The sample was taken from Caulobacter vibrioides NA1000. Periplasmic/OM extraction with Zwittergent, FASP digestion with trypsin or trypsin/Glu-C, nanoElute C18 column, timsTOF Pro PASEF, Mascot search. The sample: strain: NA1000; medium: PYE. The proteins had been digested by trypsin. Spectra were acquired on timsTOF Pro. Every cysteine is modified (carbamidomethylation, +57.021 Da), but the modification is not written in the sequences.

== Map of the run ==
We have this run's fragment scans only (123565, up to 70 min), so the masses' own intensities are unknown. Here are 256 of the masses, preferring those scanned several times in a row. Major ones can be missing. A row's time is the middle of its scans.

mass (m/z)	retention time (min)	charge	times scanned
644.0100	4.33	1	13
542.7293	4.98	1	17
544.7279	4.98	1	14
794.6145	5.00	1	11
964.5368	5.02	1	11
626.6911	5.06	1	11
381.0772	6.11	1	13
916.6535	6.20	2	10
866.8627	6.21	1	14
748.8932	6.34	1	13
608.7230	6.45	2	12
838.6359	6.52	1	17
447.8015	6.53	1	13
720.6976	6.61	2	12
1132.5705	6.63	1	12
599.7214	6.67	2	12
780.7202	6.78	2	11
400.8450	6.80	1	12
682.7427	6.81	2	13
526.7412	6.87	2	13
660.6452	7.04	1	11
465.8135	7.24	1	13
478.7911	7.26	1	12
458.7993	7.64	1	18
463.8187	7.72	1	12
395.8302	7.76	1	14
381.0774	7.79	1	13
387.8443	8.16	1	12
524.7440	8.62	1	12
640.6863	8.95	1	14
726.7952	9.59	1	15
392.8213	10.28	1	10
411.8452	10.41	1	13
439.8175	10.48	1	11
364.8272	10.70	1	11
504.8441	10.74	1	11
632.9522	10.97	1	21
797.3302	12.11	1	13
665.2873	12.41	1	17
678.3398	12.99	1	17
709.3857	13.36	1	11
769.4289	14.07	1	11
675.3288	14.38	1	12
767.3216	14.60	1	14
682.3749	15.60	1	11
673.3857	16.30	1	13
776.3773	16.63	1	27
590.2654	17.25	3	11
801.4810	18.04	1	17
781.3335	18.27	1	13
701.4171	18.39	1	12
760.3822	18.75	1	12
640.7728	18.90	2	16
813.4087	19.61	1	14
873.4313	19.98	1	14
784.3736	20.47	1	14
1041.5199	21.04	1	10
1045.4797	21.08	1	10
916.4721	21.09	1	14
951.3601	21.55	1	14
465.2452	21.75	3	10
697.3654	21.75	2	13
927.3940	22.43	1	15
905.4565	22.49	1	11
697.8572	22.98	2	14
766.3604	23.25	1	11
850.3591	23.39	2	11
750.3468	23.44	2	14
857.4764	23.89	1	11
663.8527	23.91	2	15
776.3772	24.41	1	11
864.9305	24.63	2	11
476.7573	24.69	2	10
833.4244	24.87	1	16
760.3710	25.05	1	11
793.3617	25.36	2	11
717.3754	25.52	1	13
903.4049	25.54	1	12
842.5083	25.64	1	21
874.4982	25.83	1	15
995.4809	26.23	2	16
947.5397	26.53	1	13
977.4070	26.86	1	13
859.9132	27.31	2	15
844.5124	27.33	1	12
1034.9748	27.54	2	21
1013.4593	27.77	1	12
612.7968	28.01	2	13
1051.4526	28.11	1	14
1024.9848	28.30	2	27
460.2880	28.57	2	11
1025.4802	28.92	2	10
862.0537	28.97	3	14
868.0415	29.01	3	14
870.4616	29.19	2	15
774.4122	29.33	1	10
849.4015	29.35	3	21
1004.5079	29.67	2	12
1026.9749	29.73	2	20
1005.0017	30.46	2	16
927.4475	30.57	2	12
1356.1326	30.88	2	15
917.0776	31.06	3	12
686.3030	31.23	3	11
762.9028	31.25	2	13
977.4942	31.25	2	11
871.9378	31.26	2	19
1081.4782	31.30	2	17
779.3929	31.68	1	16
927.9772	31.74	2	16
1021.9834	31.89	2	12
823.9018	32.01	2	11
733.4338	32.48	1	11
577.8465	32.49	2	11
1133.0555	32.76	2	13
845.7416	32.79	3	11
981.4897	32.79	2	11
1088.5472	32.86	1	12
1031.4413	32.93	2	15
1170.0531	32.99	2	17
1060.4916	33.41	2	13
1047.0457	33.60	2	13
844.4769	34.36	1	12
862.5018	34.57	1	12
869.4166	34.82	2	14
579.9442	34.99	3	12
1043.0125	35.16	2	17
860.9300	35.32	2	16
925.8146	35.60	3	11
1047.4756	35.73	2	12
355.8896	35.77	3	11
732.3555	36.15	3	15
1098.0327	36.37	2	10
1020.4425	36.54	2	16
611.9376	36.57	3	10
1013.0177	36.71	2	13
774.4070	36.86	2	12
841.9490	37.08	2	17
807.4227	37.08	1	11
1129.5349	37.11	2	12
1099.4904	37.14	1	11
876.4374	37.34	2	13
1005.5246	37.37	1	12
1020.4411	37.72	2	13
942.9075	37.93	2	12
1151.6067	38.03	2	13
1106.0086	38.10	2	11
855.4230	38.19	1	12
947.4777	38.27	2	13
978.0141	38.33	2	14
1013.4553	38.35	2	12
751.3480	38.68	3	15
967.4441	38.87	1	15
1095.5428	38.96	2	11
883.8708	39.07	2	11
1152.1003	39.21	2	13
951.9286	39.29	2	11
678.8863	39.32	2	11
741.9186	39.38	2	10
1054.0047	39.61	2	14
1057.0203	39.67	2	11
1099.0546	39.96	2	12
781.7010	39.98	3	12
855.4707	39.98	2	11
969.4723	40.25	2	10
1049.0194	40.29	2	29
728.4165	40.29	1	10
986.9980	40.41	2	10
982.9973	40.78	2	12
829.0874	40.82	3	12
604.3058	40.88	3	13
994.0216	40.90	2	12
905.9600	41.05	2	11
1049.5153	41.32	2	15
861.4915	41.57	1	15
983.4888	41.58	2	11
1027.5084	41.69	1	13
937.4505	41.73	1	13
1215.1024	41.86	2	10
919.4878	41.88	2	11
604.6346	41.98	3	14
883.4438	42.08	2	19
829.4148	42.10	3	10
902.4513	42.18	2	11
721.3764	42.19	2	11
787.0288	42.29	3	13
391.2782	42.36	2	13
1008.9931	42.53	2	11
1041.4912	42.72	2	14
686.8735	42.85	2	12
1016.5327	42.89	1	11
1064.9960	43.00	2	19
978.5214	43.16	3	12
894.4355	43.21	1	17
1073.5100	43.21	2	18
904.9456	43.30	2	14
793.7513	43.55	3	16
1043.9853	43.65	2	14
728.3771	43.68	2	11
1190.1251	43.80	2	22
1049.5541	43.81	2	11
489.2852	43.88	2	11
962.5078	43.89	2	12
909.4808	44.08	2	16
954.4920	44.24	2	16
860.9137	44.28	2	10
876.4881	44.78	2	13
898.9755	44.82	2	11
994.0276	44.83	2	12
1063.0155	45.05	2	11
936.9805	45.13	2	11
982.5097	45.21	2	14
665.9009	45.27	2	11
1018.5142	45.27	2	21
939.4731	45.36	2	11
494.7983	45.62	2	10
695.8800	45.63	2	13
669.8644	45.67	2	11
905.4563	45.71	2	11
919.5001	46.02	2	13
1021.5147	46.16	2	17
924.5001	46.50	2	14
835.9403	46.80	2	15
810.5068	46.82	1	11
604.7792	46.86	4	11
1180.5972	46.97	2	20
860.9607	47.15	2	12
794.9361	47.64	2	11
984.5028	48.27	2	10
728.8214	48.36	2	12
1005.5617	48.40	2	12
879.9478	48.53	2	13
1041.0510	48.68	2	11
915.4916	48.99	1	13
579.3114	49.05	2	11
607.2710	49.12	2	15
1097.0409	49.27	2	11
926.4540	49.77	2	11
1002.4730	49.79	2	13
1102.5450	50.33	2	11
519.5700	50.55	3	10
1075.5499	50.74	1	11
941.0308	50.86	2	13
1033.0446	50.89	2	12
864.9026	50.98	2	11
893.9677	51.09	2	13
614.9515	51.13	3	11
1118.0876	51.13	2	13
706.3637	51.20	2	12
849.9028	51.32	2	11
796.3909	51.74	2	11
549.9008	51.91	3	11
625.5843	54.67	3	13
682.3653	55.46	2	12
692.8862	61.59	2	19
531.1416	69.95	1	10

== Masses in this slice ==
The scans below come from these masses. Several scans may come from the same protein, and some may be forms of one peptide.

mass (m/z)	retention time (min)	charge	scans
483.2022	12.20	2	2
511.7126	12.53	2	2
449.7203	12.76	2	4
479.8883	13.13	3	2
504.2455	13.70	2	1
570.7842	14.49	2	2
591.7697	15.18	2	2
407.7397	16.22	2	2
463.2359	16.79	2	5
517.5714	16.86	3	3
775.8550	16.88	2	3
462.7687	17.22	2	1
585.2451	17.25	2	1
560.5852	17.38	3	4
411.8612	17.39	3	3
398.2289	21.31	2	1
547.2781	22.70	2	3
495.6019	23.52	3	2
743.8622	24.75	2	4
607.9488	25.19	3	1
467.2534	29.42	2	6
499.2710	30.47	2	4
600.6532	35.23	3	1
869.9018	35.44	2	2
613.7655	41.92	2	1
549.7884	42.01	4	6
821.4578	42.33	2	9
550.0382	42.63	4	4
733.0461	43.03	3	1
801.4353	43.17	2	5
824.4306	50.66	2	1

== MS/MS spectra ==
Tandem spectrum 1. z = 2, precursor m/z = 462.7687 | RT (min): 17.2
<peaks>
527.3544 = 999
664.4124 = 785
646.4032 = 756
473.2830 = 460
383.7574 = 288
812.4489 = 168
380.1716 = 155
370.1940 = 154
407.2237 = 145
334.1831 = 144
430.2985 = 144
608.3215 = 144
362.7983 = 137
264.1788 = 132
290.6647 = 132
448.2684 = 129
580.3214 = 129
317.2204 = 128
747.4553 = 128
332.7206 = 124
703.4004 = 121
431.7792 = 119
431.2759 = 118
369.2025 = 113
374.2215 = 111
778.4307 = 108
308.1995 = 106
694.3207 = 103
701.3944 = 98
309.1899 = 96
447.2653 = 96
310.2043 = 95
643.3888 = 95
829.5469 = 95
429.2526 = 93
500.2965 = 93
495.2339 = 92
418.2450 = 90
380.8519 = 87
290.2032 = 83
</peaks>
Peak assignments: 317.2204 y3 | 430.2985 y4 | 527.3544 y5 | 264.1788 y5(2+) | 664.4124 y6 | 495.2339 b4 | 608.3215 b5 | 778.4307 b7 | 380.1716 b3-H2O | 643.3888 b6-CH4SO | 370.1940 a3
Proposed peptide: IM(ox)HPLVAK
Conf.: near certain, 99%
Lower-ranked matches: none close
Protein: Pyruvate, phosphate dikinase (CCNA_01538, A0A0H3C7L8)

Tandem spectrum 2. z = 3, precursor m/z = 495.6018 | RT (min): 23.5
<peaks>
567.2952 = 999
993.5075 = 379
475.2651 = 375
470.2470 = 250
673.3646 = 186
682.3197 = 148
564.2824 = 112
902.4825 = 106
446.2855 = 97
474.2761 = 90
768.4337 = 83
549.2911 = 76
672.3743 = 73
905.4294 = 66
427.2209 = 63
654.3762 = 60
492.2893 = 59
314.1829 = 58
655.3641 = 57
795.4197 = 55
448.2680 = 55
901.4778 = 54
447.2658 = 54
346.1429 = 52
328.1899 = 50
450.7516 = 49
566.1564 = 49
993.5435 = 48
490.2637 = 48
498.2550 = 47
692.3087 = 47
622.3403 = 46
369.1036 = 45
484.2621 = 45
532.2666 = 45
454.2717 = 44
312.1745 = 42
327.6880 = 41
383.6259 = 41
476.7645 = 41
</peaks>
Peak assignments: 312.1745 y2 | 470.2470 y4 | 567.2952 y5 | 682.3197 y6 | 795.4197 y7 | 993.5075 y9 | 622.3403 y11(2+) | 492.2893 b4 | 549.2911 y5-H2O | 474.2761 b4-H2O | 475.2651 b4-NH3 | 672.3743 b6-H2O | 673.3646 b6-NH3 | 901.4778 b8-NH3 | 450.7516 b8-H2O(2+)
Proposed peptide: QLLHPTIDPSAHR
Conf.: near certain, 99%
Lower-ranked matches: none close
Protein: Pyruvate, phosphate dikinase (CCNA_01538, A0A0H3C7L8)

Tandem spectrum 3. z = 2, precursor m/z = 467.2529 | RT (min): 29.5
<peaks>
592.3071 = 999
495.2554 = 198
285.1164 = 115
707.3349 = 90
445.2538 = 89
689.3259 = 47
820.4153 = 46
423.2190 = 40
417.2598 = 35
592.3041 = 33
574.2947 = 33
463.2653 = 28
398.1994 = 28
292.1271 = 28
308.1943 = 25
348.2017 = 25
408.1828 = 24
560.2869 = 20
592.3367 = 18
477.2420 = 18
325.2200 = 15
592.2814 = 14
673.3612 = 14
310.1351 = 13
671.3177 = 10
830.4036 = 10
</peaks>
Peak assignments: 285.1164 y2 | 398.1994 y3 | 495.2554 y4 | 592.3071 y5 | 707.3349 y6 | 820.4153 y7 | 477.2420 y4-H2O | 574.2947 y5-H2O | 689.3259 y6-H2O | 308.1943 int(PPL) | 348.2017 int(PLH) | 423.2190 int(LDPP) | 445.2538 int(PPLH)
Proposed peptide: LLDPPLHE
Conf.: near certain, 99%
Lower-ranked matches: none close
Protein: Pyruvate, phosphate dikinase (CCNA_01538, A0A0H3C7L8)

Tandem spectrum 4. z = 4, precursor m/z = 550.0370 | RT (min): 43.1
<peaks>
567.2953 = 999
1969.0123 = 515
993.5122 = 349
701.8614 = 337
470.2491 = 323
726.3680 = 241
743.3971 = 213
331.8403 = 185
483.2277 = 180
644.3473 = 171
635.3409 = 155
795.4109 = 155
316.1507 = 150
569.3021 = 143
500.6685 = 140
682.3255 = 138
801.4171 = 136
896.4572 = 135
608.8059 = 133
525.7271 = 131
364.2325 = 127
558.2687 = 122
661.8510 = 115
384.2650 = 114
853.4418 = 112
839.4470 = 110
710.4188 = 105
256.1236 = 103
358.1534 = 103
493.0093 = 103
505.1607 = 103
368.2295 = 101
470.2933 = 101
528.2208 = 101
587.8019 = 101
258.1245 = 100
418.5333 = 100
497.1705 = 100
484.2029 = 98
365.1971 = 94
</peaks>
Relative to scan 2, this peptide measures about 712.34 Da heavier. Recurring here: that scan's y4, y5, y6, y7 and y9.
Peak assignments: 470.2491 y4 | 567.2953 y5 | 682.3255 y6 | 795.4109 y7 | 896.4572 y8 | 993.5122 y9 | 331.8403 y9(3+) | 743.3971 y13(2+) | 1969.0123 y18 | 493.0093 y18(4+) | 701.8614 b13(2+) | 316.1507 int(SLD) | 364.2325 int(LLH)
Proposed peptide: VEPASLDQ(deam)LLHPTIDPSAHR
Conf.: likely, 75%
Lower-ranked matches: VEPASLDQLLHPTIDPSAHR selected as M+1 [long shot, 10%]; anything else [long shot, 15%]
Protein: Pyruvate, phosphate dikinase (CCNA_01538, A0A0H3C7L8)

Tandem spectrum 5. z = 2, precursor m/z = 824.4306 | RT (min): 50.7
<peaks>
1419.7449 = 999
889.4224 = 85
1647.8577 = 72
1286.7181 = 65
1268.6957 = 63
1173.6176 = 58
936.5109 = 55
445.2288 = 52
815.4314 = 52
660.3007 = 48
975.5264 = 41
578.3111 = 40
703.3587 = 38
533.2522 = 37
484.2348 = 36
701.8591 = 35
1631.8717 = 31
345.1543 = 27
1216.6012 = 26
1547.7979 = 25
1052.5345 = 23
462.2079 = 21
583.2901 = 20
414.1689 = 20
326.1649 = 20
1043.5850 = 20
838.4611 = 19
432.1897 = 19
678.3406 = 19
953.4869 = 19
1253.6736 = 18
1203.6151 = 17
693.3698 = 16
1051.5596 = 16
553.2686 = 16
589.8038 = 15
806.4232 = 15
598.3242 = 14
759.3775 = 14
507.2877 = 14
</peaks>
Peak assignments: 445.2288 y4 | 936.5109 y8 | 1051.5596 y9 | 1419.7449 y13 | 326.1649 b3 | 484.2348 b5 | 953.4869 b9 | 1203.6151 b11 | 701.8591 y13-NH3(2+) | 815.4314 p-H2O(2+) | 1647.8577 p
Proposed peptide: VEPASLDQLLHPTID
Conf.: near certain, 99%
Lower-ranked matches: none close
Protein: Pyruvate, phosphate dikinase (CCNA_01538, A0A0H3C7L8)

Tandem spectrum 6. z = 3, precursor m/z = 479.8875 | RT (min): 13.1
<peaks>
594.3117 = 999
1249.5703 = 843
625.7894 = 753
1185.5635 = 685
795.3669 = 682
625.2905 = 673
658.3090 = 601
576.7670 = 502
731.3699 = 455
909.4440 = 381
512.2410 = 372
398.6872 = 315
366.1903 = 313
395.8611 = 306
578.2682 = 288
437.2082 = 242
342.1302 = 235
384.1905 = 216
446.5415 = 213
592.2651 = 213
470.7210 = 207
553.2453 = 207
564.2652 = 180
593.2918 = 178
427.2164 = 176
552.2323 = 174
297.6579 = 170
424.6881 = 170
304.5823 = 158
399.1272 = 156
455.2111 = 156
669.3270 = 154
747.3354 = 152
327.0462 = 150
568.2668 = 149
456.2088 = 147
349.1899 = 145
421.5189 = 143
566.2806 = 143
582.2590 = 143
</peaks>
Peak assignments: 658.3090 y6 | 795.3669 y7 | 512.2410 y9(2+) | 576.7670 y10(2+) | 1249.5703 y11 | 625.2905 y11(2+) | 594.3117 y6-CH4SO | 731.3699 y7-CH4SO | 593.2918 y11-CH4SO(2+) | 552.2323 b10-H2O(2+) | 342.1302 int(PED) | 455.2111 int(PEDI) | 625.7894 y11(2+) 13C
Proposed peptide: TSPEDIHGM(ox)HAAR
Conf.: very likely, 85%
Lower-ranked matches: anything else [long shot, 15%]
Protein: Pyruvate, phosphate dikinase (CCNA_01538, A0A0H3C7L8)

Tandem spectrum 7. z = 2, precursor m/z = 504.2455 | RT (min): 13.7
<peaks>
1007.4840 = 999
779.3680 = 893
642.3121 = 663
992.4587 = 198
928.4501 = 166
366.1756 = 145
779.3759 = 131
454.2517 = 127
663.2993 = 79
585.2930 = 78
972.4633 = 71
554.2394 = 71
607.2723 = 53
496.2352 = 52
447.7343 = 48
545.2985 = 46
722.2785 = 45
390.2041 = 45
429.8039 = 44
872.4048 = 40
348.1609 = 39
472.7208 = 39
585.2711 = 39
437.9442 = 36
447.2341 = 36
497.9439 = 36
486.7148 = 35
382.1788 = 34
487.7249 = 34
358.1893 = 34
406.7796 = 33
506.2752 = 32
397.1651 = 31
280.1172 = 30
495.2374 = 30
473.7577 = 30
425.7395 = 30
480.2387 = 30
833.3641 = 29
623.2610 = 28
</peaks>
Peak assignments: 454.2517 y4 | 585.2930 y5 | 642.3121 y6 | 779.3759 y7 | 366.1756 b3 | 554.2394 b5 | 833.3641 b8 | 348.1609 b3-H2O | 495.2374 p-H2O(2+) | 1007.4840 p | 397.1651 int(GMHA)
Proposed peptide: DIHGMHAAR
Conf.: near certain, 99%
Lower-ranked matches: none close
Protein: Pyruvate, phosphate dikinase (CCNA_01538, A0A0H3C7L8)

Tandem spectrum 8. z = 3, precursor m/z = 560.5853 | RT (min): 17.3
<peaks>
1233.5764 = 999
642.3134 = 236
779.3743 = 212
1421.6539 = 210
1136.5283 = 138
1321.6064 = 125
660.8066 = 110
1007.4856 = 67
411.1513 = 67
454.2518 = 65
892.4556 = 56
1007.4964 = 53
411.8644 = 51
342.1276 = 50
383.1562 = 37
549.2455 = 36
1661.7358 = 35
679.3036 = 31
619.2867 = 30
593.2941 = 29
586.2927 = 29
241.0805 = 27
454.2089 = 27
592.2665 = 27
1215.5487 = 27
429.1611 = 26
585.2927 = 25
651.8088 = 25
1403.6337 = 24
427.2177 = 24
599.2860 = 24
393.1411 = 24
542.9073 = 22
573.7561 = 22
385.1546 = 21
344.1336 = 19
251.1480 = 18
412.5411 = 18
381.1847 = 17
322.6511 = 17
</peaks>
Compared with scan 7, the neutral mass is about 672.26 Da heavier. Shared peaks include that scan's y4, y5, y6 and y7.
Peak assignments: 454.2518 y4 | 585.2927 y5 | 642.3134 y6 | 779.3743 y7 | 892.4556 y8 | 1007.4856 y9 | 1136.5283 y10 | 1233.5764 y11 | 660.8066 y12(2+) | 1421.6539 y13 | 651.8088 y12-H2O(2+) | 1403.6337 y13-H2O | 241.0805 b2-H2O | 342.1276 b3-H2O | 429.1611 b4-H2O | 251.1480 int(IH)
Proposed peptide: EETSPEDIHGMHAAR
Conf.: near certain, 99%
Lower-ranked matches: none close
Protein: Pyruvate, phosphate dikinase (CCNA_01538, A0A0H3C7L8)

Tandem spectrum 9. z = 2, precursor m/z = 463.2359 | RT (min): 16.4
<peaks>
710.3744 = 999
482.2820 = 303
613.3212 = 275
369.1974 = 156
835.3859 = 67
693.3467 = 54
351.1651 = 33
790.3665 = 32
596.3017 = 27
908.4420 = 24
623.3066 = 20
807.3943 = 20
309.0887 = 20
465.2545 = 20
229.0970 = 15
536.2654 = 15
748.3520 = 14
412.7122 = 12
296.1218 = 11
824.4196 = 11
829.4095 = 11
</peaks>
Peak assignments: 369.1974 y3 | 482.2820 y4 | 613.3212 y5 | 710.3744 y6 | 824.4196 y7 | 412.7122 y7(2+) | 465.2545 y4-NH3 | 596.3017 y5-NH3 | 693.3467 y6-NH3 | 807.3943 y7-NH3 | 296.1218 b3-NH3 | 536.2654 int(PMLGH)
Proposed peptide: TNPMLGHR
Conf.: near certain, 99%
Lower-ranked matches: none close
Protein: Pyruvate, phosphate dikinase (CCNA_01538, A0A0H3C7L8)

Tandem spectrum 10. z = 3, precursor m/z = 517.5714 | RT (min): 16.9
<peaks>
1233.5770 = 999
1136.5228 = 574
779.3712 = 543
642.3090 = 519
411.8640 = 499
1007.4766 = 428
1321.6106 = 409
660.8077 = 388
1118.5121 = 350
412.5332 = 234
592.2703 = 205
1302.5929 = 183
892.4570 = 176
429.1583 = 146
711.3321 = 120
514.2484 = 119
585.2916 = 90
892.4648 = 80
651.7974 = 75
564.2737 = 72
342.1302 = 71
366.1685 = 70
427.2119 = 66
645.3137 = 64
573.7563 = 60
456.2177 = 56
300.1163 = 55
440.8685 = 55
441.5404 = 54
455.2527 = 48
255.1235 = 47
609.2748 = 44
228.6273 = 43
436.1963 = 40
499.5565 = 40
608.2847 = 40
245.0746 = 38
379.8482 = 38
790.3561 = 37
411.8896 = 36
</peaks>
Compared with scan 8, the neutral mass is about 129.04 Da lighter. Recurring here: scan 8's y5, y6, y7, y8, y9, y10, y11 and y12(2+).
Peak assignments: 585.2916 y5 | 642.3090 y6 | 779.3712 y7 | 892.4570 y8 | 1007.4766 y9 | 1136.5228 y10 | 1233.5770 y11 | 411.8640 y11(3+) | 660.8077 y12(2+) | 711.3321 y13(2+) | 1118.5121 y10-H2O | 608.2847 y11-H2O(2+) | 1302.5929 y12-H2O | 651.7974 y12-H2O(2+) | 300.1163 b3-H2O | 245.0746 int(ED) | 342.1302 int(PED) | 429.1583 int(SPED) | 592.2703 int(PEDIH)
Proposed peptide: ETSPEDIHGMHAAR
Conf.: near certain, 99%
Lower-ranked matches: none close
Protein: Pyruvate, phosphate dikinase (CCNA_01538, A0A0H3C7L8)

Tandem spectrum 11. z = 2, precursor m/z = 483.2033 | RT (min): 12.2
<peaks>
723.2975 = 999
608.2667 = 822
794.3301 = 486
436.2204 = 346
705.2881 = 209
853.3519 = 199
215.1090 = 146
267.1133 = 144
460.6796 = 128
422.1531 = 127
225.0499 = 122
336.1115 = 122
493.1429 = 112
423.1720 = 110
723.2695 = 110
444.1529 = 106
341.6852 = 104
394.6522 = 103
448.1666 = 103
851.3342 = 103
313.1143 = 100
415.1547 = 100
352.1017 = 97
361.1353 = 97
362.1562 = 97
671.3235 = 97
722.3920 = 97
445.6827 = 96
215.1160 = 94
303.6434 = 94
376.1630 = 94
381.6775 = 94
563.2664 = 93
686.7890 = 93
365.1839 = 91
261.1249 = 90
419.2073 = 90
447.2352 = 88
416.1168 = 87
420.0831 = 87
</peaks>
Peak assignments: 365.1839 y3 | 436.2204 y4 | 608.2667 y6 | 723.2975 y7 | 794.3301 y8 | 415.1547 b6 | 261.1249 y2-NH3 | 705.2881 y7-H2O | 445.6827 y10-H2O(2+)
Proposed peptide: GGGADGDASMK
Conf.: near certain, 99%
Lower-ranked matches: none close
Protein: Pyruvate, phosphate dikinase (CCNA_01538, A0A0H3C7L8)

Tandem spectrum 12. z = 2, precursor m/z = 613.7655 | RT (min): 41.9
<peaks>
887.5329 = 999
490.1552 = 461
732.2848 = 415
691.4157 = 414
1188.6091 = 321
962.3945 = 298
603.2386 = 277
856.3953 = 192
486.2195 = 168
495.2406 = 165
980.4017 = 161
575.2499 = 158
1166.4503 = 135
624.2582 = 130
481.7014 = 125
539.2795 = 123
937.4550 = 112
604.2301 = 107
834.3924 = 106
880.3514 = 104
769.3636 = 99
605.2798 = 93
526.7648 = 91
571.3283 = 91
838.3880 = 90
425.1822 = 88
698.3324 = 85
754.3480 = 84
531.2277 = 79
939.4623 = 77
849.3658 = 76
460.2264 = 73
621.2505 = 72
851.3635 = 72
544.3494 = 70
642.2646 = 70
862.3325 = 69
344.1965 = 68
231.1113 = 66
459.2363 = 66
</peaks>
Peak assignments: 495.2406 y4 | 490.1552 b4 | 603.2386 b5 | 732.2848 b6 | 980.4017 b8
Proposed peptide: DMQDIEFTVE
Conf.: likely, 75%
Lower-ranked matches: anything else [long shot, 25%]
Protein: Pyruvate, phosphate dikinase (CCNA_01538, A0A0H3C7L8), if the peptide is right

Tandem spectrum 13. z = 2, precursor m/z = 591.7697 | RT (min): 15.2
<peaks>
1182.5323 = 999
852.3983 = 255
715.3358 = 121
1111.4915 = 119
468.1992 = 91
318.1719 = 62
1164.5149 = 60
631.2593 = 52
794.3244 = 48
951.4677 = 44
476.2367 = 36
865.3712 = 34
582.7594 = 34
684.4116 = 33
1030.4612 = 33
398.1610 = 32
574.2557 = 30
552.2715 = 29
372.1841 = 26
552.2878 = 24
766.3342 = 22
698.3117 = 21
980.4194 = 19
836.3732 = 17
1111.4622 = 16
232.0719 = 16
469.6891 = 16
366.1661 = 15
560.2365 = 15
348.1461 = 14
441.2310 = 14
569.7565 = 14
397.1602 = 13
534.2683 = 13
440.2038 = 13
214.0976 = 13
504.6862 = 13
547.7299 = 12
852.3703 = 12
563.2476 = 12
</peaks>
Peak assignments: 318.1719 y3 | 552.2715 y5 | 715.3358 y6 | 852.3983 y7 | 951.4677 y8 | 476.2367 y8(2+) | 1111.4915 y9 | 232.0719 b2 | 468.1992 b4 | 631.2593 b5 | 794.3244 b6 | 865.3712 b7 | 372.1841 y4-NH3 | 698.3117 y6-NH3 | 547.7299 y9-NH3(2+) | 440.2038 a4 | 766.3342 a6 | 582.7594 p-H2O(2+) | 1182.5323 p | 397.1602 int(CVH)
Proposed peptide: ACVHYYANGK
Conf.: near certain, 99%
Lower-ranked matches: none close
Protein: Pyruvate, phosphate dikinase (CCNA_01538, A0A0H3C7L8)

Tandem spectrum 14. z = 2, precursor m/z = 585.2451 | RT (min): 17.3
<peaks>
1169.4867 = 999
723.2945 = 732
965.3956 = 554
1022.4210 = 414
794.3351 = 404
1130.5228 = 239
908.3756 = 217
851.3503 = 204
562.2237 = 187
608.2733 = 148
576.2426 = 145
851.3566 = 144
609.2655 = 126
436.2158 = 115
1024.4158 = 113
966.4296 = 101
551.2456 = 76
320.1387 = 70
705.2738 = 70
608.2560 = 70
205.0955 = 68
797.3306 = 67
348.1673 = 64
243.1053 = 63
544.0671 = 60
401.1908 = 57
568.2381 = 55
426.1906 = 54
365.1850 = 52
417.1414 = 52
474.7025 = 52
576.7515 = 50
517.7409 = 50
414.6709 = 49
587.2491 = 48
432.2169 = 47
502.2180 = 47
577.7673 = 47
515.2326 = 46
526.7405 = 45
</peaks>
Relative to scan 11, this peptide measures about 204.08 Da heavier. Recurring here: that scan's y3, y4, y6, y7 and y8.
Peak assignments: 365.1850 y3 | 436.2158 y4 | 551.2456 y5 | 608.2733 y6 | 723.2945 y7 | 794.3351 y8 | 851.3566 y9 | 908.3756 y10 | 965.3956 y11 | 1022.4210 y12 | 205.0955 b2 | 562.2237 b7 | 705.2738 y7-H2O | 576.2426 p-H2O(2+) | 1169.4867 p
Proposed peptide: FGGGGADGDASMK
Conf.: near certain, 99%
Lower-ranked matches: none close
Protein: Pyruvate, phosphate dikinase (CCNA_01538, A0A0H3C7L8)

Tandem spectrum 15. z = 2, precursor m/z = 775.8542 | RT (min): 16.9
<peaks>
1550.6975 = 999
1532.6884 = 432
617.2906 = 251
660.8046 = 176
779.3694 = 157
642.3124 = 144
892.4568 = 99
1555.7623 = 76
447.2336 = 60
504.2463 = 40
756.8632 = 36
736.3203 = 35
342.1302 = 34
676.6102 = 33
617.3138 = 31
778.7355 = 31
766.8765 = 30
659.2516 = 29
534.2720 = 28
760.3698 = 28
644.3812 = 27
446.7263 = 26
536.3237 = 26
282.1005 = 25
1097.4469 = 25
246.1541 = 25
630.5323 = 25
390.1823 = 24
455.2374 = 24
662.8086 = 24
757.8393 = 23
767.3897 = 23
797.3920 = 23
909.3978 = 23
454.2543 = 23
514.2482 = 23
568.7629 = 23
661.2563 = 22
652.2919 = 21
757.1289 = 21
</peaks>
The same neutral mass as scan 10, at another charge and at about the same time. The peaks in common include scan 10's y6, y7, y8 and y12(2+).
Peak assignments: 246.1541 y2 | 454.2543 y4 | 642.3124 y6 | 779.3694 y7 | 892.4568 y8 | 446.7263 y8(2+) | 504.2463 y9(2+) | 568.7629 y10(2+) | 617.2906 y11(2+) | 660.8046 y12(2+) | 659.2516 b6 | 909.3978 b8 | 1097.4469 b10 | 652.2919 y12-NH3(2+) | 1550.6975 p | 342.1302 int(PED)
Proposed peptide: ETSPEDIHGMHAAR
Conf.: near certain, 99%
Lower-ranked matches: none close
Protein: Pyruvate, phosphate dikinase (CCNA_01538, A0A0H3C7L8)

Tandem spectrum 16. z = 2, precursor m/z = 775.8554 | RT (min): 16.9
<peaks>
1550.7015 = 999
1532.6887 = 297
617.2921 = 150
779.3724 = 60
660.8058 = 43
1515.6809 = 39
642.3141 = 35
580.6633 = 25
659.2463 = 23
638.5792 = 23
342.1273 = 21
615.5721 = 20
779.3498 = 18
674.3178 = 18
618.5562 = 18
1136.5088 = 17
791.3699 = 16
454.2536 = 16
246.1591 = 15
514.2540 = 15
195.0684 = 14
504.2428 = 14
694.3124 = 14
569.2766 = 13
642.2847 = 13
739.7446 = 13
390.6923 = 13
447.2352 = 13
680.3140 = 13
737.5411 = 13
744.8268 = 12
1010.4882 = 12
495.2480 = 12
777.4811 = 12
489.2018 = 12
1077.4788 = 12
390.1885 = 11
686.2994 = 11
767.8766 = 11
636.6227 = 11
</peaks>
The same precursor as scan 15 and at about the same time. Shared peaks include that scan's b6, y2, y4, y6, y7, y9(2+), y11(2+) and y12(2+).
Peak assignments: 246.1591 y2 | 454.2536 y4 | 642.3141 y6 | 779.3724 y7 | 390.1885 y7(2+) | 504.2428 y9(2+) | 1136.5088 y10 | 617.2921 y11(2+) | 660.8058 y12(2+) | 659.2463 b6 | 495.2480 y9-H2O(2+) | 1550.7015 p
Proposed peptide: ETSPEDIHGMHAAR
Conf.: near certain, 99%
Lower-ranked matches: none close
Protein: Pyruvate, phosphate dikinase (CCNA_01538, A0A0H3C7L8)

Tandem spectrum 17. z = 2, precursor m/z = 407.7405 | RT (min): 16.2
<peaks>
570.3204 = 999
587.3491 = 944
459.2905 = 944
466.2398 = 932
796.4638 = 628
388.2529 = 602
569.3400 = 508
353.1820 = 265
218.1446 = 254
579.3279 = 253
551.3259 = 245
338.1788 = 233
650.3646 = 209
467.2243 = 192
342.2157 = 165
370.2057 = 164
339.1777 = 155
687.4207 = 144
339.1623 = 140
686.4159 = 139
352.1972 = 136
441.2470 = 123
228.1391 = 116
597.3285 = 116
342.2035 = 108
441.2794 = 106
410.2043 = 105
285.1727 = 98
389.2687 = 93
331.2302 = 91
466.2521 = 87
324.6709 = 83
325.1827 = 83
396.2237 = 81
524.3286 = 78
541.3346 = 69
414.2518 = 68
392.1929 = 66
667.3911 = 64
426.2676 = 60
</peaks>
Peak assignments: 331.2302 y3 | 388.2529 y4 | 459.2905 y5 | 587.3491 y6 | 686.4159 y7 | 597.3285 b6 | 570.3204 y6-NH3 | 338.1788 b3-H2O | 339.1623 b3-NH3 | 410.2043 b4-NH3 | 466.2398 b5-H2O | 467.2243 b5-NH3 | 579.3279 b6-H2O | 650.3646 b7-H2O | 569.3400 a6 | 370.2057 int(QAGL)
Proposed peptide: QVQAGLAK
Conf.: near certain, 99%
Lower-ranked matches: none close
Protein: Pyruvate, phosphate dikinase (CCNA_01538, A0A0H3C7L8)

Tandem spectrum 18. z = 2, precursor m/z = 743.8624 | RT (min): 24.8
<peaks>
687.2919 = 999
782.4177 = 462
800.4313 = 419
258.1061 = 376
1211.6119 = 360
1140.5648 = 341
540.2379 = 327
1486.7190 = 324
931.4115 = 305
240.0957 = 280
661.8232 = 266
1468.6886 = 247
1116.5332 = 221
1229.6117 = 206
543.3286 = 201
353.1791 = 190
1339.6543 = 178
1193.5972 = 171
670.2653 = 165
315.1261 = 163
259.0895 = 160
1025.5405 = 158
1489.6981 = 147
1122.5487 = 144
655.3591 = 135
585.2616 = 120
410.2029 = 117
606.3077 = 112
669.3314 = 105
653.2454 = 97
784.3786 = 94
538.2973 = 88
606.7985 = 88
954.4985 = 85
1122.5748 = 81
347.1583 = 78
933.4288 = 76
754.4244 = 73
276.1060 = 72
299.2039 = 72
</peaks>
Peak assignments: 347.1583 y3 | 687.2919 y6 | 931.4115 y8 | 1116.5332 y10 | 1229.6117 y11 | 258.1061 b2 | 800.4313 b7 | 1025.5405 b9 | 1140.5648 b10 | 1211.6119 b11 | 606.3077 b11(2+) | 1339.6543 b12 | 259.0895 y2-NH3 | 670.2653 y6-NH3 | 606.7985 y11-NH3(2+) | 240.0957 b2-H2O | 353.1791 b3-H2O | 410.2029 b4-H2O | 538.2973 b5-H2O | 782.4177 b7-H2O | 1122.5487 b10-H2O | 1193.5972 b11-H2O | 661.8232 b12-NH3(2+) | 1486.7190 p | 540.2379 int(PQDAQ) | 585.2616 int(PFPQD)
Proposed peptide: EQLGKPFPQDAQE
Conf.: near certain, 99%
Lower-ranked matches: none close
Protein: Pyruvate, phosphate dikinase (CCNA_01538, A0A0H3C7L8)

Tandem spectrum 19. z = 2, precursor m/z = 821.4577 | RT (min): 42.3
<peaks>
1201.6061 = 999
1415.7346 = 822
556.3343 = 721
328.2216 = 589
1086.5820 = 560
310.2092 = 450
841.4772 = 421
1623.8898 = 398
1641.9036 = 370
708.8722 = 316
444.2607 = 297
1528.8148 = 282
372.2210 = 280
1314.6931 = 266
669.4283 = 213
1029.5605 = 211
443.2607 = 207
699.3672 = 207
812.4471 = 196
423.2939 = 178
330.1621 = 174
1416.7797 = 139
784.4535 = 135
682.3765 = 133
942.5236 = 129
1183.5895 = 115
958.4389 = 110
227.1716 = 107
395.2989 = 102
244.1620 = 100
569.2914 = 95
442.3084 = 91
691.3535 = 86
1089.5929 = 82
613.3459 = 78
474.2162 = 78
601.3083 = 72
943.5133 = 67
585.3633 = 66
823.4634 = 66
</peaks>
Peak assignments: 244.1620 y2 | 372.2210 y4 | 443.2607 y5 | 669.4283 y7 | 784.4535 y8 | 841.4772 y9 | 942.5236 y10 | 1029.5605 y11 | 1201.6061 y13 | 601.3083 y13(2+) | 1314.6931 y14 | 1415.7346 y15 | 1528.8148 y16 | 227.1716 b2 | 328.2216 b3 | 556.3343 b5 | 613.3459 b6 | 1086.5820 b11 | 823.4634 y9-H2O | 1183.5895 y13-H2O | 699.3672 y15-H2O(2+) | 310.2092 b3-H2O | 423.2939 b4-H2O | 682.3765 b7-H2O | 585.3633 a6 | 812.4471 p-H2O(2+) | 1641.9036 p
Proposed peptide: IITIDGSTGDILAGAPK
Conf.: near certain, 99%
Lower-ranked matches: none close
Protein: Pyruvate, phosphate dikinase (CCNA_01538, A0A0H3C7L8)

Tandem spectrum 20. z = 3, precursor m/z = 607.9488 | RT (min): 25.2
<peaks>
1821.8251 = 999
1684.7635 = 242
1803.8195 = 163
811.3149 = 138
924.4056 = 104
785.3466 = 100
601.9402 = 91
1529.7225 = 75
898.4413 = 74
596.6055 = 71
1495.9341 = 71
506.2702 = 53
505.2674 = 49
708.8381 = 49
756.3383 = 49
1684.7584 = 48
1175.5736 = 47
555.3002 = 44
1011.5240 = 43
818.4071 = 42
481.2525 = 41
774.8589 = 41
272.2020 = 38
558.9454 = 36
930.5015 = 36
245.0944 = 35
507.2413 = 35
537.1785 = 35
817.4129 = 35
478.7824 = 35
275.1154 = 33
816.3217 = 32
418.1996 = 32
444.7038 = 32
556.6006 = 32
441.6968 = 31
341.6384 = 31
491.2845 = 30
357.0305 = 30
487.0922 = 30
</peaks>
Peak assignments: 555.3002 y4 | 785.3466 y6 | 898.4413 y7 | 1011.5240 y8 | 506.2702 y8(2+) | 708.8381 y11(2+) | 1684.7635 y13 | 341.6384 b5(2+) | 811.3149 b6 | 924.4056 b7 | 1529.7225 y12-H2O | 601.9402 p-H2O(3+) | 1821.8251 p
Proposed peptide: HHMFEEILDDHKDR
Conf.: near certain, 99%
Lower-ranked matches: none close
Protein: Pyruvate, phosphate dikinase (CCNA_01538, A0A0H3C7L8)

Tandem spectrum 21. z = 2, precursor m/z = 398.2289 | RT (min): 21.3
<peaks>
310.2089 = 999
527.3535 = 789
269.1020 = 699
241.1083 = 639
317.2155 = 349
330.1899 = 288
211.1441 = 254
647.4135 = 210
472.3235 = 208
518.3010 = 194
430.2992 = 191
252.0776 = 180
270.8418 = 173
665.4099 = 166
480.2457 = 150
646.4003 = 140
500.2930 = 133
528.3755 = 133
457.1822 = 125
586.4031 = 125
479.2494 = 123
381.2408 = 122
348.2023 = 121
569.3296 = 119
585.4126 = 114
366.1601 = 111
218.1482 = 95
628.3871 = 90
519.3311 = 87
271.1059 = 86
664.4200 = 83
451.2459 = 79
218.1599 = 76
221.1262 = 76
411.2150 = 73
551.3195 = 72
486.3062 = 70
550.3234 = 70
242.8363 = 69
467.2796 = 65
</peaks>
Against scan 1, this peptide measures about 129.08 Da lighter. The peaks in common include scan 1's y3, y4, y5 and y6. Shifted by that mass: that scan's b4 to 366.1601 (b3 here), b5 to 479.2494 (b4 here).
Peak assignments: 218.1482 y2 | 317.2155 y3 | 430.2992 y4 | 527.3535 y5 | 664.4200 y6 | 269.1020 b2 | 366.1601 b3 | 479.2494 b4 | 241.1083 a2 | 451.2459 a4 | 310.2089 int(PLV) | 348.2023 int(HPL)
Proposed peptide: MHPLVAK
Conf.: very likely, 95%
Lower-ranked matches: none close
Protein: Pyruvate, phosphate dikinase (CCNA_01538, A0A0H3C7L8)

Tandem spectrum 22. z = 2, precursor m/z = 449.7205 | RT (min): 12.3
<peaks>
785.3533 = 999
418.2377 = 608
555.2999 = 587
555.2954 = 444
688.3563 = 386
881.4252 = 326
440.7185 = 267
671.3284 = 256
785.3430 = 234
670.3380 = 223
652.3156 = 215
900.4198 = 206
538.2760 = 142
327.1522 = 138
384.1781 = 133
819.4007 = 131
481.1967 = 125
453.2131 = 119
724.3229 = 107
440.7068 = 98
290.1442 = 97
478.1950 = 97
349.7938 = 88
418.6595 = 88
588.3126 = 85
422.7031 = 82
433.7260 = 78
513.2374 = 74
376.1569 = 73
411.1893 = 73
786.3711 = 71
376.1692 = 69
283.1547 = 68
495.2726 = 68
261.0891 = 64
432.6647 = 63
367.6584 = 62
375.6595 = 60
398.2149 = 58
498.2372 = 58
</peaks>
Peak assignments: 290.1442 y2 | 418.2377 y3 | 555.2999 y4 | 670.3380 y5 | 785.3533 y6 | 481.1967 b4 | 724.3229 b6 | 538.2760 y4-NH3 | 652.3156 y5-H2O | 327.1522 y5-NH3(2+) | 384.1781 y6-H2O(2+) | 440.7185 p-H2O(2+)
Proposed peptide: LDDHKDR
Conf.: near certain, 99%
Lower-ranked matches: none close
Protein: Pyruvate, phosphate dikinase (CCNA_01538, A0A0H3C7L8)

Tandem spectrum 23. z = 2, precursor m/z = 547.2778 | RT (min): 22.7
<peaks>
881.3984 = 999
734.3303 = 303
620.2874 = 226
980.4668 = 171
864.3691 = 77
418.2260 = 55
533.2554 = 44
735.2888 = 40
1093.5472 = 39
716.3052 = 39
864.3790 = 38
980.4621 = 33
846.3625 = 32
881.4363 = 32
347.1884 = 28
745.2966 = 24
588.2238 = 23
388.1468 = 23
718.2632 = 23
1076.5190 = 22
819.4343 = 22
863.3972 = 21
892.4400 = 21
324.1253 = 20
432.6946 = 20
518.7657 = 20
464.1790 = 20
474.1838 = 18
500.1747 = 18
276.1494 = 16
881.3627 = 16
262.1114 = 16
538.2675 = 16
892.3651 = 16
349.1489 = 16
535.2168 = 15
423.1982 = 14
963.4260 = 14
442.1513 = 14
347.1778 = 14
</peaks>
Peak assignments: 347.1884 y3 | 418.2260 y4 | 533.2554 y5 | 620.2874 y6 | 734.3303 y7 | 881.3984 y8 | 980.4668 y9 | 864.3691 y8-NH3 | 1093.5472 p | 349.1489 int(FNS) | 388.1468 int(NSDA) | 464.1790 int(FNSD)
Proposed peptide: IVFNSDAAEK
Conf.: near certain, 99%
Lower-ranked matches: none close
Protein: Pyruvate, phosphate dikinase (CCNA_01538, A0A0H3C7L8)

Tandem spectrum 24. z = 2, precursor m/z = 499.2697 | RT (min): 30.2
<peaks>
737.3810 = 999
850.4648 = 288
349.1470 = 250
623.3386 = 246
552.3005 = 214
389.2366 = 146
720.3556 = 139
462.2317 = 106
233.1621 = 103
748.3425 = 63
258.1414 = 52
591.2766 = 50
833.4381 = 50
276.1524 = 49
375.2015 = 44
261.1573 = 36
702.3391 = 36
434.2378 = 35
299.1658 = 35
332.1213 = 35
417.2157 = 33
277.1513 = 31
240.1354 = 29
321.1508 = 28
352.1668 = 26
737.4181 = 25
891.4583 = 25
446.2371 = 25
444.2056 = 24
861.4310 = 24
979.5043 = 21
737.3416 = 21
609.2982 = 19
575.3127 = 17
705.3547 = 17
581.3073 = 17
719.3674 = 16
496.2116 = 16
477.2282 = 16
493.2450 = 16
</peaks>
Peak assignments: 276.1524 y2 | 389.2366 y3 | 552.3005 y4 | 623.3386 y5 | 737.3810 y6 | 850.4648 y7 | 261.1573 b2 | 375.2015 b3 | 446.2371 b4 | 609.2982 b5 | 258.1414 y2-H2O | 719.3674 y6-H2O | 720.3556 y6-NH3 | 833.4381 y7-NH3 | 417.2157 y7-NH3(2+) | 705.3547 b6-NH3 | 233.1621 a2 | 581.3073 a5 | 277.1513 int(YI) | 349.1470 int(NAY) | 462.2317 int(LNAY) | 477.2282 int(AYIE)
Proposed peptide: FLNAYIEK
Conf.: near certain, 99%
Lower-ranked matches: none close
Protein: Pyruvate, phosphate dikinase (CCNA_01538, A0A0H3C7L8)

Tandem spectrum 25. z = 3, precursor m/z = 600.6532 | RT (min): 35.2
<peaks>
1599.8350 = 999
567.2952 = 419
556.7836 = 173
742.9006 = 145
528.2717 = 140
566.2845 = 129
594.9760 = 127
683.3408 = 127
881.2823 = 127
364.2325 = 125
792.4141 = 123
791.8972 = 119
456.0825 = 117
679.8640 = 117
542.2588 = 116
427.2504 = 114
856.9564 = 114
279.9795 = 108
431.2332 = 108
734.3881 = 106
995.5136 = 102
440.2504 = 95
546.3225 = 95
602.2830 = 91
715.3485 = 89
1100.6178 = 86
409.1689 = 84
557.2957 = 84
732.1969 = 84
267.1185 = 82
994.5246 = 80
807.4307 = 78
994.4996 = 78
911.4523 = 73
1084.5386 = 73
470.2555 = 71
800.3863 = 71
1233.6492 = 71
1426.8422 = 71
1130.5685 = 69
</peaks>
Compared with scan 2, this peptide measures about 315.15 Da heavier. The peaks in common include that scan's y4 and y5. Moved by the same mass: that scan's b4 to 807.4307 (b7 here).
Peak assignments: 470.2555 y4 | 567.2952 y5 | 1130.5685 y10 | 742.9006 y13(2+) | 1599.8350 y14 | 856.9564 y15(2+) | 557.2957 b5 | 807.4307 b7 | 1233.6492 b11 | 556.7836 y10-H2O(2+) | 734.3881 y13-NH3(2+) | 791.8972 y14-NH3(2+) | 1100.6178 b10-H2O | 594.9760 p-NH3(3+) | 364.2325 int(LLH)
Proposed peptide: SLDQLLHPTIDPSAHR
Conf.: near certain, 99%
Lower-ranked matches: none close
Protein: Pyruvate, phosphate dikinase (CCNA_01538, A0A0H3C7L8)

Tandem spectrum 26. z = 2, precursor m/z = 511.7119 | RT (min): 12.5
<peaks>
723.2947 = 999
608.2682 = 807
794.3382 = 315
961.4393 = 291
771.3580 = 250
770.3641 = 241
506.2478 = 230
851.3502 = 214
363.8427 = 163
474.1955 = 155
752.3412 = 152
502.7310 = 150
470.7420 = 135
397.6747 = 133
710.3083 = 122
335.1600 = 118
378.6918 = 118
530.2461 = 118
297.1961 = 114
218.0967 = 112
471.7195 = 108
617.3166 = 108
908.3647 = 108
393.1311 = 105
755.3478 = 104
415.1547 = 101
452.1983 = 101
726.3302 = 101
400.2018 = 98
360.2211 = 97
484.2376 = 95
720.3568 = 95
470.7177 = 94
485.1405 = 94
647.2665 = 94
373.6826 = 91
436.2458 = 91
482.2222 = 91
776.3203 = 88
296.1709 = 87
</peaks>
Against scan 11, the neutral mass is about 57.02 Da heavier. Shared peaks include scan 11's y6, y7 and y8.
Peak assignments: 608.2682 y6 | 723.2947 y7 | 794.3382 y8 | 397.6747 y8(2+) | 851.3502 y9 | 908.3647 y10 | 415.1547 b6 | 776.3203 y8-H2O | 474.1955 y11-H2O(2+)
Proposed peptide: GGGGADGDASMK
Conf.: very likely, 90%
Lower-ranked matches: none close
Protein: Pyruvate, phosphate dikinase (CCNA_01538, A0A0H3C7L8)

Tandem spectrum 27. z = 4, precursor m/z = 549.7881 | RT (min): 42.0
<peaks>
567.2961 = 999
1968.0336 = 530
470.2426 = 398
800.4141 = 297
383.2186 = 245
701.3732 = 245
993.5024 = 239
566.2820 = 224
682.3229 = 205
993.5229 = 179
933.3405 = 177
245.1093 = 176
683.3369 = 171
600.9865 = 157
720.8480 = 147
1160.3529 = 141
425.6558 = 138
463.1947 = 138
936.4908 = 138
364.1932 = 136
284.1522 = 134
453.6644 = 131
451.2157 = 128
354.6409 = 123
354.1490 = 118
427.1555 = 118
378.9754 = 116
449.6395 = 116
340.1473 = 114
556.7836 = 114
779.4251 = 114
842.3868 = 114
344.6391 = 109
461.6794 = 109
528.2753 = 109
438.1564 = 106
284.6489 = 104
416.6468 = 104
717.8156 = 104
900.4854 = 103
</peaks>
Relative to scan 2, the neutral mass is about 711.34 Da heavier. Recurring here: that scan's y4, y5, y6 and y9.
Peak assignments: 383.2186 y3 | 470.2426 y4 | 567.2961 y5 | 284.1522 y5(2+) | 682.3229 y6 | 993.5024 y9 | 800.4141 y14(2+) | 900.4854 y16(2+) | 1968.0336 y18 | 701.3732 b13(2+) | 556.7836 y10-H2O(2+)
Proposed peptide: VEPASLDQLLHPTIDPSAHR
Conf.: very likely, 90%
Lower-ranked matches: none close
Protein: Pyruvate, phosphate dikinase (CCNA_01538, A0A0H3C7L8)

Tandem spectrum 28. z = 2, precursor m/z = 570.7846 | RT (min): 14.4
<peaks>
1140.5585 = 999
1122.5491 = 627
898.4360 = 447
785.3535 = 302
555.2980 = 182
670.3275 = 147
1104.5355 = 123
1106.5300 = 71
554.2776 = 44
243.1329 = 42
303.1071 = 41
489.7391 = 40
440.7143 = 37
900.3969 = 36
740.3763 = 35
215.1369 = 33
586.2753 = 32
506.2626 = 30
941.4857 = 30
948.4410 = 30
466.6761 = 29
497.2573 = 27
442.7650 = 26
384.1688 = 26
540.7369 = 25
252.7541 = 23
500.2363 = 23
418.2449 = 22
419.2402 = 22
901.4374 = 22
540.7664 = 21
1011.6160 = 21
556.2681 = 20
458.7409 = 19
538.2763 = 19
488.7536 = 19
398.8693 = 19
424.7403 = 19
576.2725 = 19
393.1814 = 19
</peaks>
Relative to scan 22, the neutral mass is about 242.13 Da heavier. Shared peaks include scan 22's y3, y4, y5 and y6.
Peak assignments: 418.2449 y3 | 555.2980 y4 | 670.3275 y5 | 785.3535 y6 | 393.1814 y6(2+) | 898.4360 y7 | 506.2626 y8(2+) | 243.1329 b2 | 586.2753 b5 | 538.2763 y4-NH3 | 384.1688 y6-H2O(2+) | 440.7143 y7-H2O(2+) | 497.2573 y8-H2O(2+) | 948.4410 b8-H2O | 215.1369 a2 | 1140.5585 p
Proposed peptide: EILDDHKDR
Conf.: near certain, 99%
Lower-ranked matches: none close
Protein: Pyruvate, phosphate dikinase (CCNA_01538, A0A0H3C7L8)

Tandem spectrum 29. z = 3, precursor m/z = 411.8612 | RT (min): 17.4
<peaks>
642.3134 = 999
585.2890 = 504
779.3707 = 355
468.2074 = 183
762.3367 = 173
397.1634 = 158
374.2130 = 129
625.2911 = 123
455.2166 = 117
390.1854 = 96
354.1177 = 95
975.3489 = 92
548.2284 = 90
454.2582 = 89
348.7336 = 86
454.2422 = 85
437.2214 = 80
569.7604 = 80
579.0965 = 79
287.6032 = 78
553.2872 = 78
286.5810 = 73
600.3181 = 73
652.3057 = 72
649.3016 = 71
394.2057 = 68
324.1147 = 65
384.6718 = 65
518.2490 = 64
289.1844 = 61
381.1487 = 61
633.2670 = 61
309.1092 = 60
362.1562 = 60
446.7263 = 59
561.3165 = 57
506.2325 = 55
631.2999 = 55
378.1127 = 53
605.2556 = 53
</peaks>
Relative to scan 7, this peptide measures about 226.09 Da heavier. Recurring here: scan 7's y4, y5, y6 and y7.
Peak assignments: 454.2582 y4 | 585.2890 y5 | 642.3134 y6 | 779.3707 y7 | 390.1854 y7(2+) | 446.7263 y8(2+) | 455.2166 b4 | 649.3016 b6 | 437.2214 y4-NH3 | 625.2911 y6-NH3 | 324.1147 b3-H2O | 762.3367 b7-H2O | 397.1634 int(GMHA)
Proposed peptide: PEDIHGMHAAR
Conf.: very likely, 95%
Lower-ranked matches: none close
Protein: Pyruvate, phosphate dikinase (CCNA_01538, A0A0H3C7L8)

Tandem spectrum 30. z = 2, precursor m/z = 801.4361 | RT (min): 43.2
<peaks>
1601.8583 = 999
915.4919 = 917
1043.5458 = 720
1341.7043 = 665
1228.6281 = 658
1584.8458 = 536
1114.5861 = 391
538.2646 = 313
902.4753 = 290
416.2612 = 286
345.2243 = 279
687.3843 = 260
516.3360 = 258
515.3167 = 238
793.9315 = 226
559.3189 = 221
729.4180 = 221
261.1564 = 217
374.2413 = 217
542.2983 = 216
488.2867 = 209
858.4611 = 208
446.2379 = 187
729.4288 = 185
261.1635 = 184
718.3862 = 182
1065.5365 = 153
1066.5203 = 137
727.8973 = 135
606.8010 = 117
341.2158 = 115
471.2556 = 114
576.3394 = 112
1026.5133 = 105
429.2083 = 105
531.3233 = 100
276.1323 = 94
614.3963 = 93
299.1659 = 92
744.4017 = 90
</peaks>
Peak assignments: 345.2243 y3 | 416.2612 y4 | 614.3963 y6 | 729.4288 y7 | 858.4611 y8 | 915.4919 y9 | 1043.5458 y10 | 1114.5861 y11 | 1228.6281 y12 | 1341.7043 y13 | 727.8973 y14(2+) | 261.1564 b2 | 374.2413 b3 | 488.2867 b4 | 559.3189 b5 | 687.3843 b6 | 744.4017 b7 | 1026.5133 y10-NH3 | 471.2556 b4-NH3 | 542.2983 b5-NH3 | 1601.8583 p | 341.2158 int(LIN)
Proposed peptide: FLINAQGEDVVAGIR
Conf.: near certain, 99%
Lower-ranked matches: none close
Protein: Pyruvate, phosphate dikinase (CCNA_01538, A0A0H3C7L8)

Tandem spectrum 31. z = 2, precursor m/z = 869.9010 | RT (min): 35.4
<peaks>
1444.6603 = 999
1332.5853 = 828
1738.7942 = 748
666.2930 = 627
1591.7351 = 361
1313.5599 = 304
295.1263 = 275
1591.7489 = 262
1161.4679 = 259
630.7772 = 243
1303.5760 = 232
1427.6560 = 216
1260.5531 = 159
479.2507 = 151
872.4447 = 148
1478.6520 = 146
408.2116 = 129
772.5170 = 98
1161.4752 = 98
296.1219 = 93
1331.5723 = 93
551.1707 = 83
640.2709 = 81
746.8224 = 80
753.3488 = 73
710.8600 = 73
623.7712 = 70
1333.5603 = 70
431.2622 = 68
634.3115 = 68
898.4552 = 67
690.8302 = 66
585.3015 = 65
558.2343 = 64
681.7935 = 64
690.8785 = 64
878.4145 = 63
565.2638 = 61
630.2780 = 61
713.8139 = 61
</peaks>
Peak assignments: 295.1263 y2 | 408.2116 y3 | 479.2507 y4 | 878.4145 y9 | 1161.4752 b12 | 1260.5531 b13 | 630.7772 b13(2+) | 1331.5723 b14 | 666.2930 b14(2+) | 1444.6603 b15 | 1591.7351 b16 | 1303.5760 y13-H2O | 1313.5599 b14-H2O | 1427.6560 b15-NH3 | 1738.7942 p | 431.2622 int(VAIF)
Proposed peptide: GM(ox)GRPCVSGAGDVAIFE
Conf.: likely, 80%
Lower-ranked matches: anything else [long shot, 20%]
Protein: Pyruvate, phosphate dikinase (CCNA_01538, A0A0H3C7L8), if the peptide is right

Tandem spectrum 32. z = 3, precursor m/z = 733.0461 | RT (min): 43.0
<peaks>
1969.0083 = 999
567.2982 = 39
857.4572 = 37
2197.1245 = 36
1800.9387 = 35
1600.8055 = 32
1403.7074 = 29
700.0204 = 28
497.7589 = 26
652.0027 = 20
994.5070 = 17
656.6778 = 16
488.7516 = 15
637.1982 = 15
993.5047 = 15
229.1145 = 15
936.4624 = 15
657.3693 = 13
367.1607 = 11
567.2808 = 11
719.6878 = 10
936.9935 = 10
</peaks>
Compared with scan 27, this peptide measures about 0.99 Da heavier. Shared peaks include that scan's y5 and y9. Shifted by that mass: scan 27's y18 to 1969.0083.
Peak assignments: 567.2982 y5 | 993.5047 y9 | 1600.8055 y14 | 857.4572 y15(2+) | 1800.9387 y16 | 1969.0083 y18 | 700.0204 y19(3+) | 229.1145 b2 | 488.7516 y9-NH3(2+) | 936.4624 b9-H2O | 2197.1245 p | 994.5070 y9 13C
Proposed peptide: VEPASLDQ(deam)LLHPTIDPSAHR
Conf.: likely, 70%
Lower-ranked matches: anything else [long shot, 30%]
Protein: Pyruvate, phosphate dikinase (CCNA_01538, A0A0H3C7L8), if the peptide is right

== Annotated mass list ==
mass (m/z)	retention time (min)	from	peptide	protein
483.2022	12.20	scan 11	GGGADGDASMK	Pyruvate, phosphate dikinase (A0A0H3C7L8)
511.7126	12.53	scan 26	GGGGADGDASMK	Pyruvate, phosphate dikinase (A0A0H3C7L8)
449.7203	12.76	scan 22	LDDHKDR	Pyruvate, phosphate dikinase (A0A0H3C7L8)
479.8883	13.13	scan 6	TSPEDIHGM(ox)HAAR	Pyruvate, phosphate dikinase (A0A0H3C7L8)
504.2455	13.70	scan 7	DIHGMHAAR	Pyruvate, phosphate dikinase (A0A0H3C7L8)
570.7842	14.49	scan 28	EILDDHKDR	Pyruvate, phosphate dikinase (A0A0H3C7L8)
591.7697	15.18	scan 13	ACVHYYANGK	Pyruvate, phosphate dikinase (A0A0H3C7L8)
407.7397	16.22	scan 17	QVQAGLAK	Pyruvate, phosphate dikinase (A0A0H3C7L8)
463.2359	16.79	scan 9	TNPMLGHR	Pyruvate, phosphate dikinase (A0A0H3C7L8)
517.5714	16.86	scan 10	ETSPEDIHGMHAAR	Pyruvate, phosphate dikinase (A0A0H3C7L8)
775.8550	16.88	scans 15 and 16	ETSPEDIHGMHAAR	Pyruvate, phosphate dikinase (A0A0H3C7L8)
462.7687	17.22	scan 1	IM(ox)HPLVAK	Pyruvate, phosphate dikinase (A0A0H3C7L8)
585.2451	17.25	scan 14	FGGGGADGDASMK	Pyruvate, phosphate dikinase (A0A0H3C7L8)
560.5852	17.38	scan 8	EETSPEDIHGMHAAR	Pyruvate, phosphate dikinase (A0A0H3C7L8)
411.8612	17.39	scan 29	PEDIHGMHAAR	Pyruvate, phosphate dikinase (A0A0H3C7L8)
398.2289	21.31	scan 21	MHPLVAK	Pyruvate, phosphate dikinase (A0A0H3C7L8)
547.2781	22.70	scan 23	IVFNSDAAEK	Pyruvate, phosphate dikinase (A0A0H3C7L8)
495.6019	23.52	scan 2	QLLHPTIDPSAHR	Pyruvate, phosphate dikinase (A0A0H3C7L8)
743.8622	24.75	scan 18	EQLGKPFPQDAQE	Pyruvate, phosphate dikinase (A0A0H3C7L8)
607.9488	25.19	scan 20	HHMFEEILDDHKDR	Pyruvate, phosphate dikinase (A0A0H3C7L8)
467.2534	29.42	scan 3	LLDPPLHE	Pyruvate, phosphate dikinase (A0A0H3C7L8)
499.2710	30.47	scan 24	FLNAYIEK	Pyruvate, phosphate dikinase (A0A0H3C7L8)
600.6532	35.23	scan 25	SLDQLLHPTIDPSAHR	Pyruvate, phosphate dikinase (A0A0H3C7L8)
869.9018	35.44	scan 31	GM(ox)GRPCVSGAGDVAIFE (uncertain)	Pyruvate, phosphate dikinase (A0A0H3C7L8), if the peptide is right
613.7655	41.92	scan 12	DMQDIEFTVE (uncertain)	Pyruvate, phosphate dikinase (A0A0H3C7L8), if the peptide is right
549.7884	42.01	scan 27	VEPASLDQLLHPTIDPSAHR	Pyruvate, phosphate dikinase (A0A0H3C7L8)
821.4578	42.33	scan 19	IITIDGSTGDILAGAPK	Pyruvate, phosphate dikinase (A0A0H3C7L8)
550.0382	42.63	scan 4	VEPASLDQ(deam)LLHPTIDPSAHR (uncertain)	Pyruvate, phosphate dikinase (A0A0H3C7L8)
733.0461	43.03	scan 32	VEPASLDQ(deam)LLHPTIDPSAHR (uncertain)	Pyruvate, phosphate dikinase (A0A0H3C7L8), if the peptide is right
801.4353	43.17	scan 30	FLINAQGEDVVAGIR	Pyruvate, phosphate dikinase (A0A0H3C7L8)
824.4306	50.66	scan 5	VEPASLDQLLHPTID	Pyruvate, phosphate dikinase (A0A0H3C7L8)

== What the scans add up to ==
- Scans 1, 2, 3, 4, 5, 6, 7, 8, 9, 10, 11, 13, 14, 15, 16, 17, 18, 19, 20, 21, 22, 23, 24, 25, 26, 27, 28, 29 and 30: 26 peptides of Pyruvate, phosphate dikinase (CCNA_01538, A0A0H3C7L8). These scans cover residues 15-27, 57-66, 75-82, 160-173, 200-212, 282-296, 390-409, 427-436, 449-463, 515-531, 638-645, 678-685, 723-730 and 805-812 of its 896 residues. Scans 12, 31 and 32 may belong here too.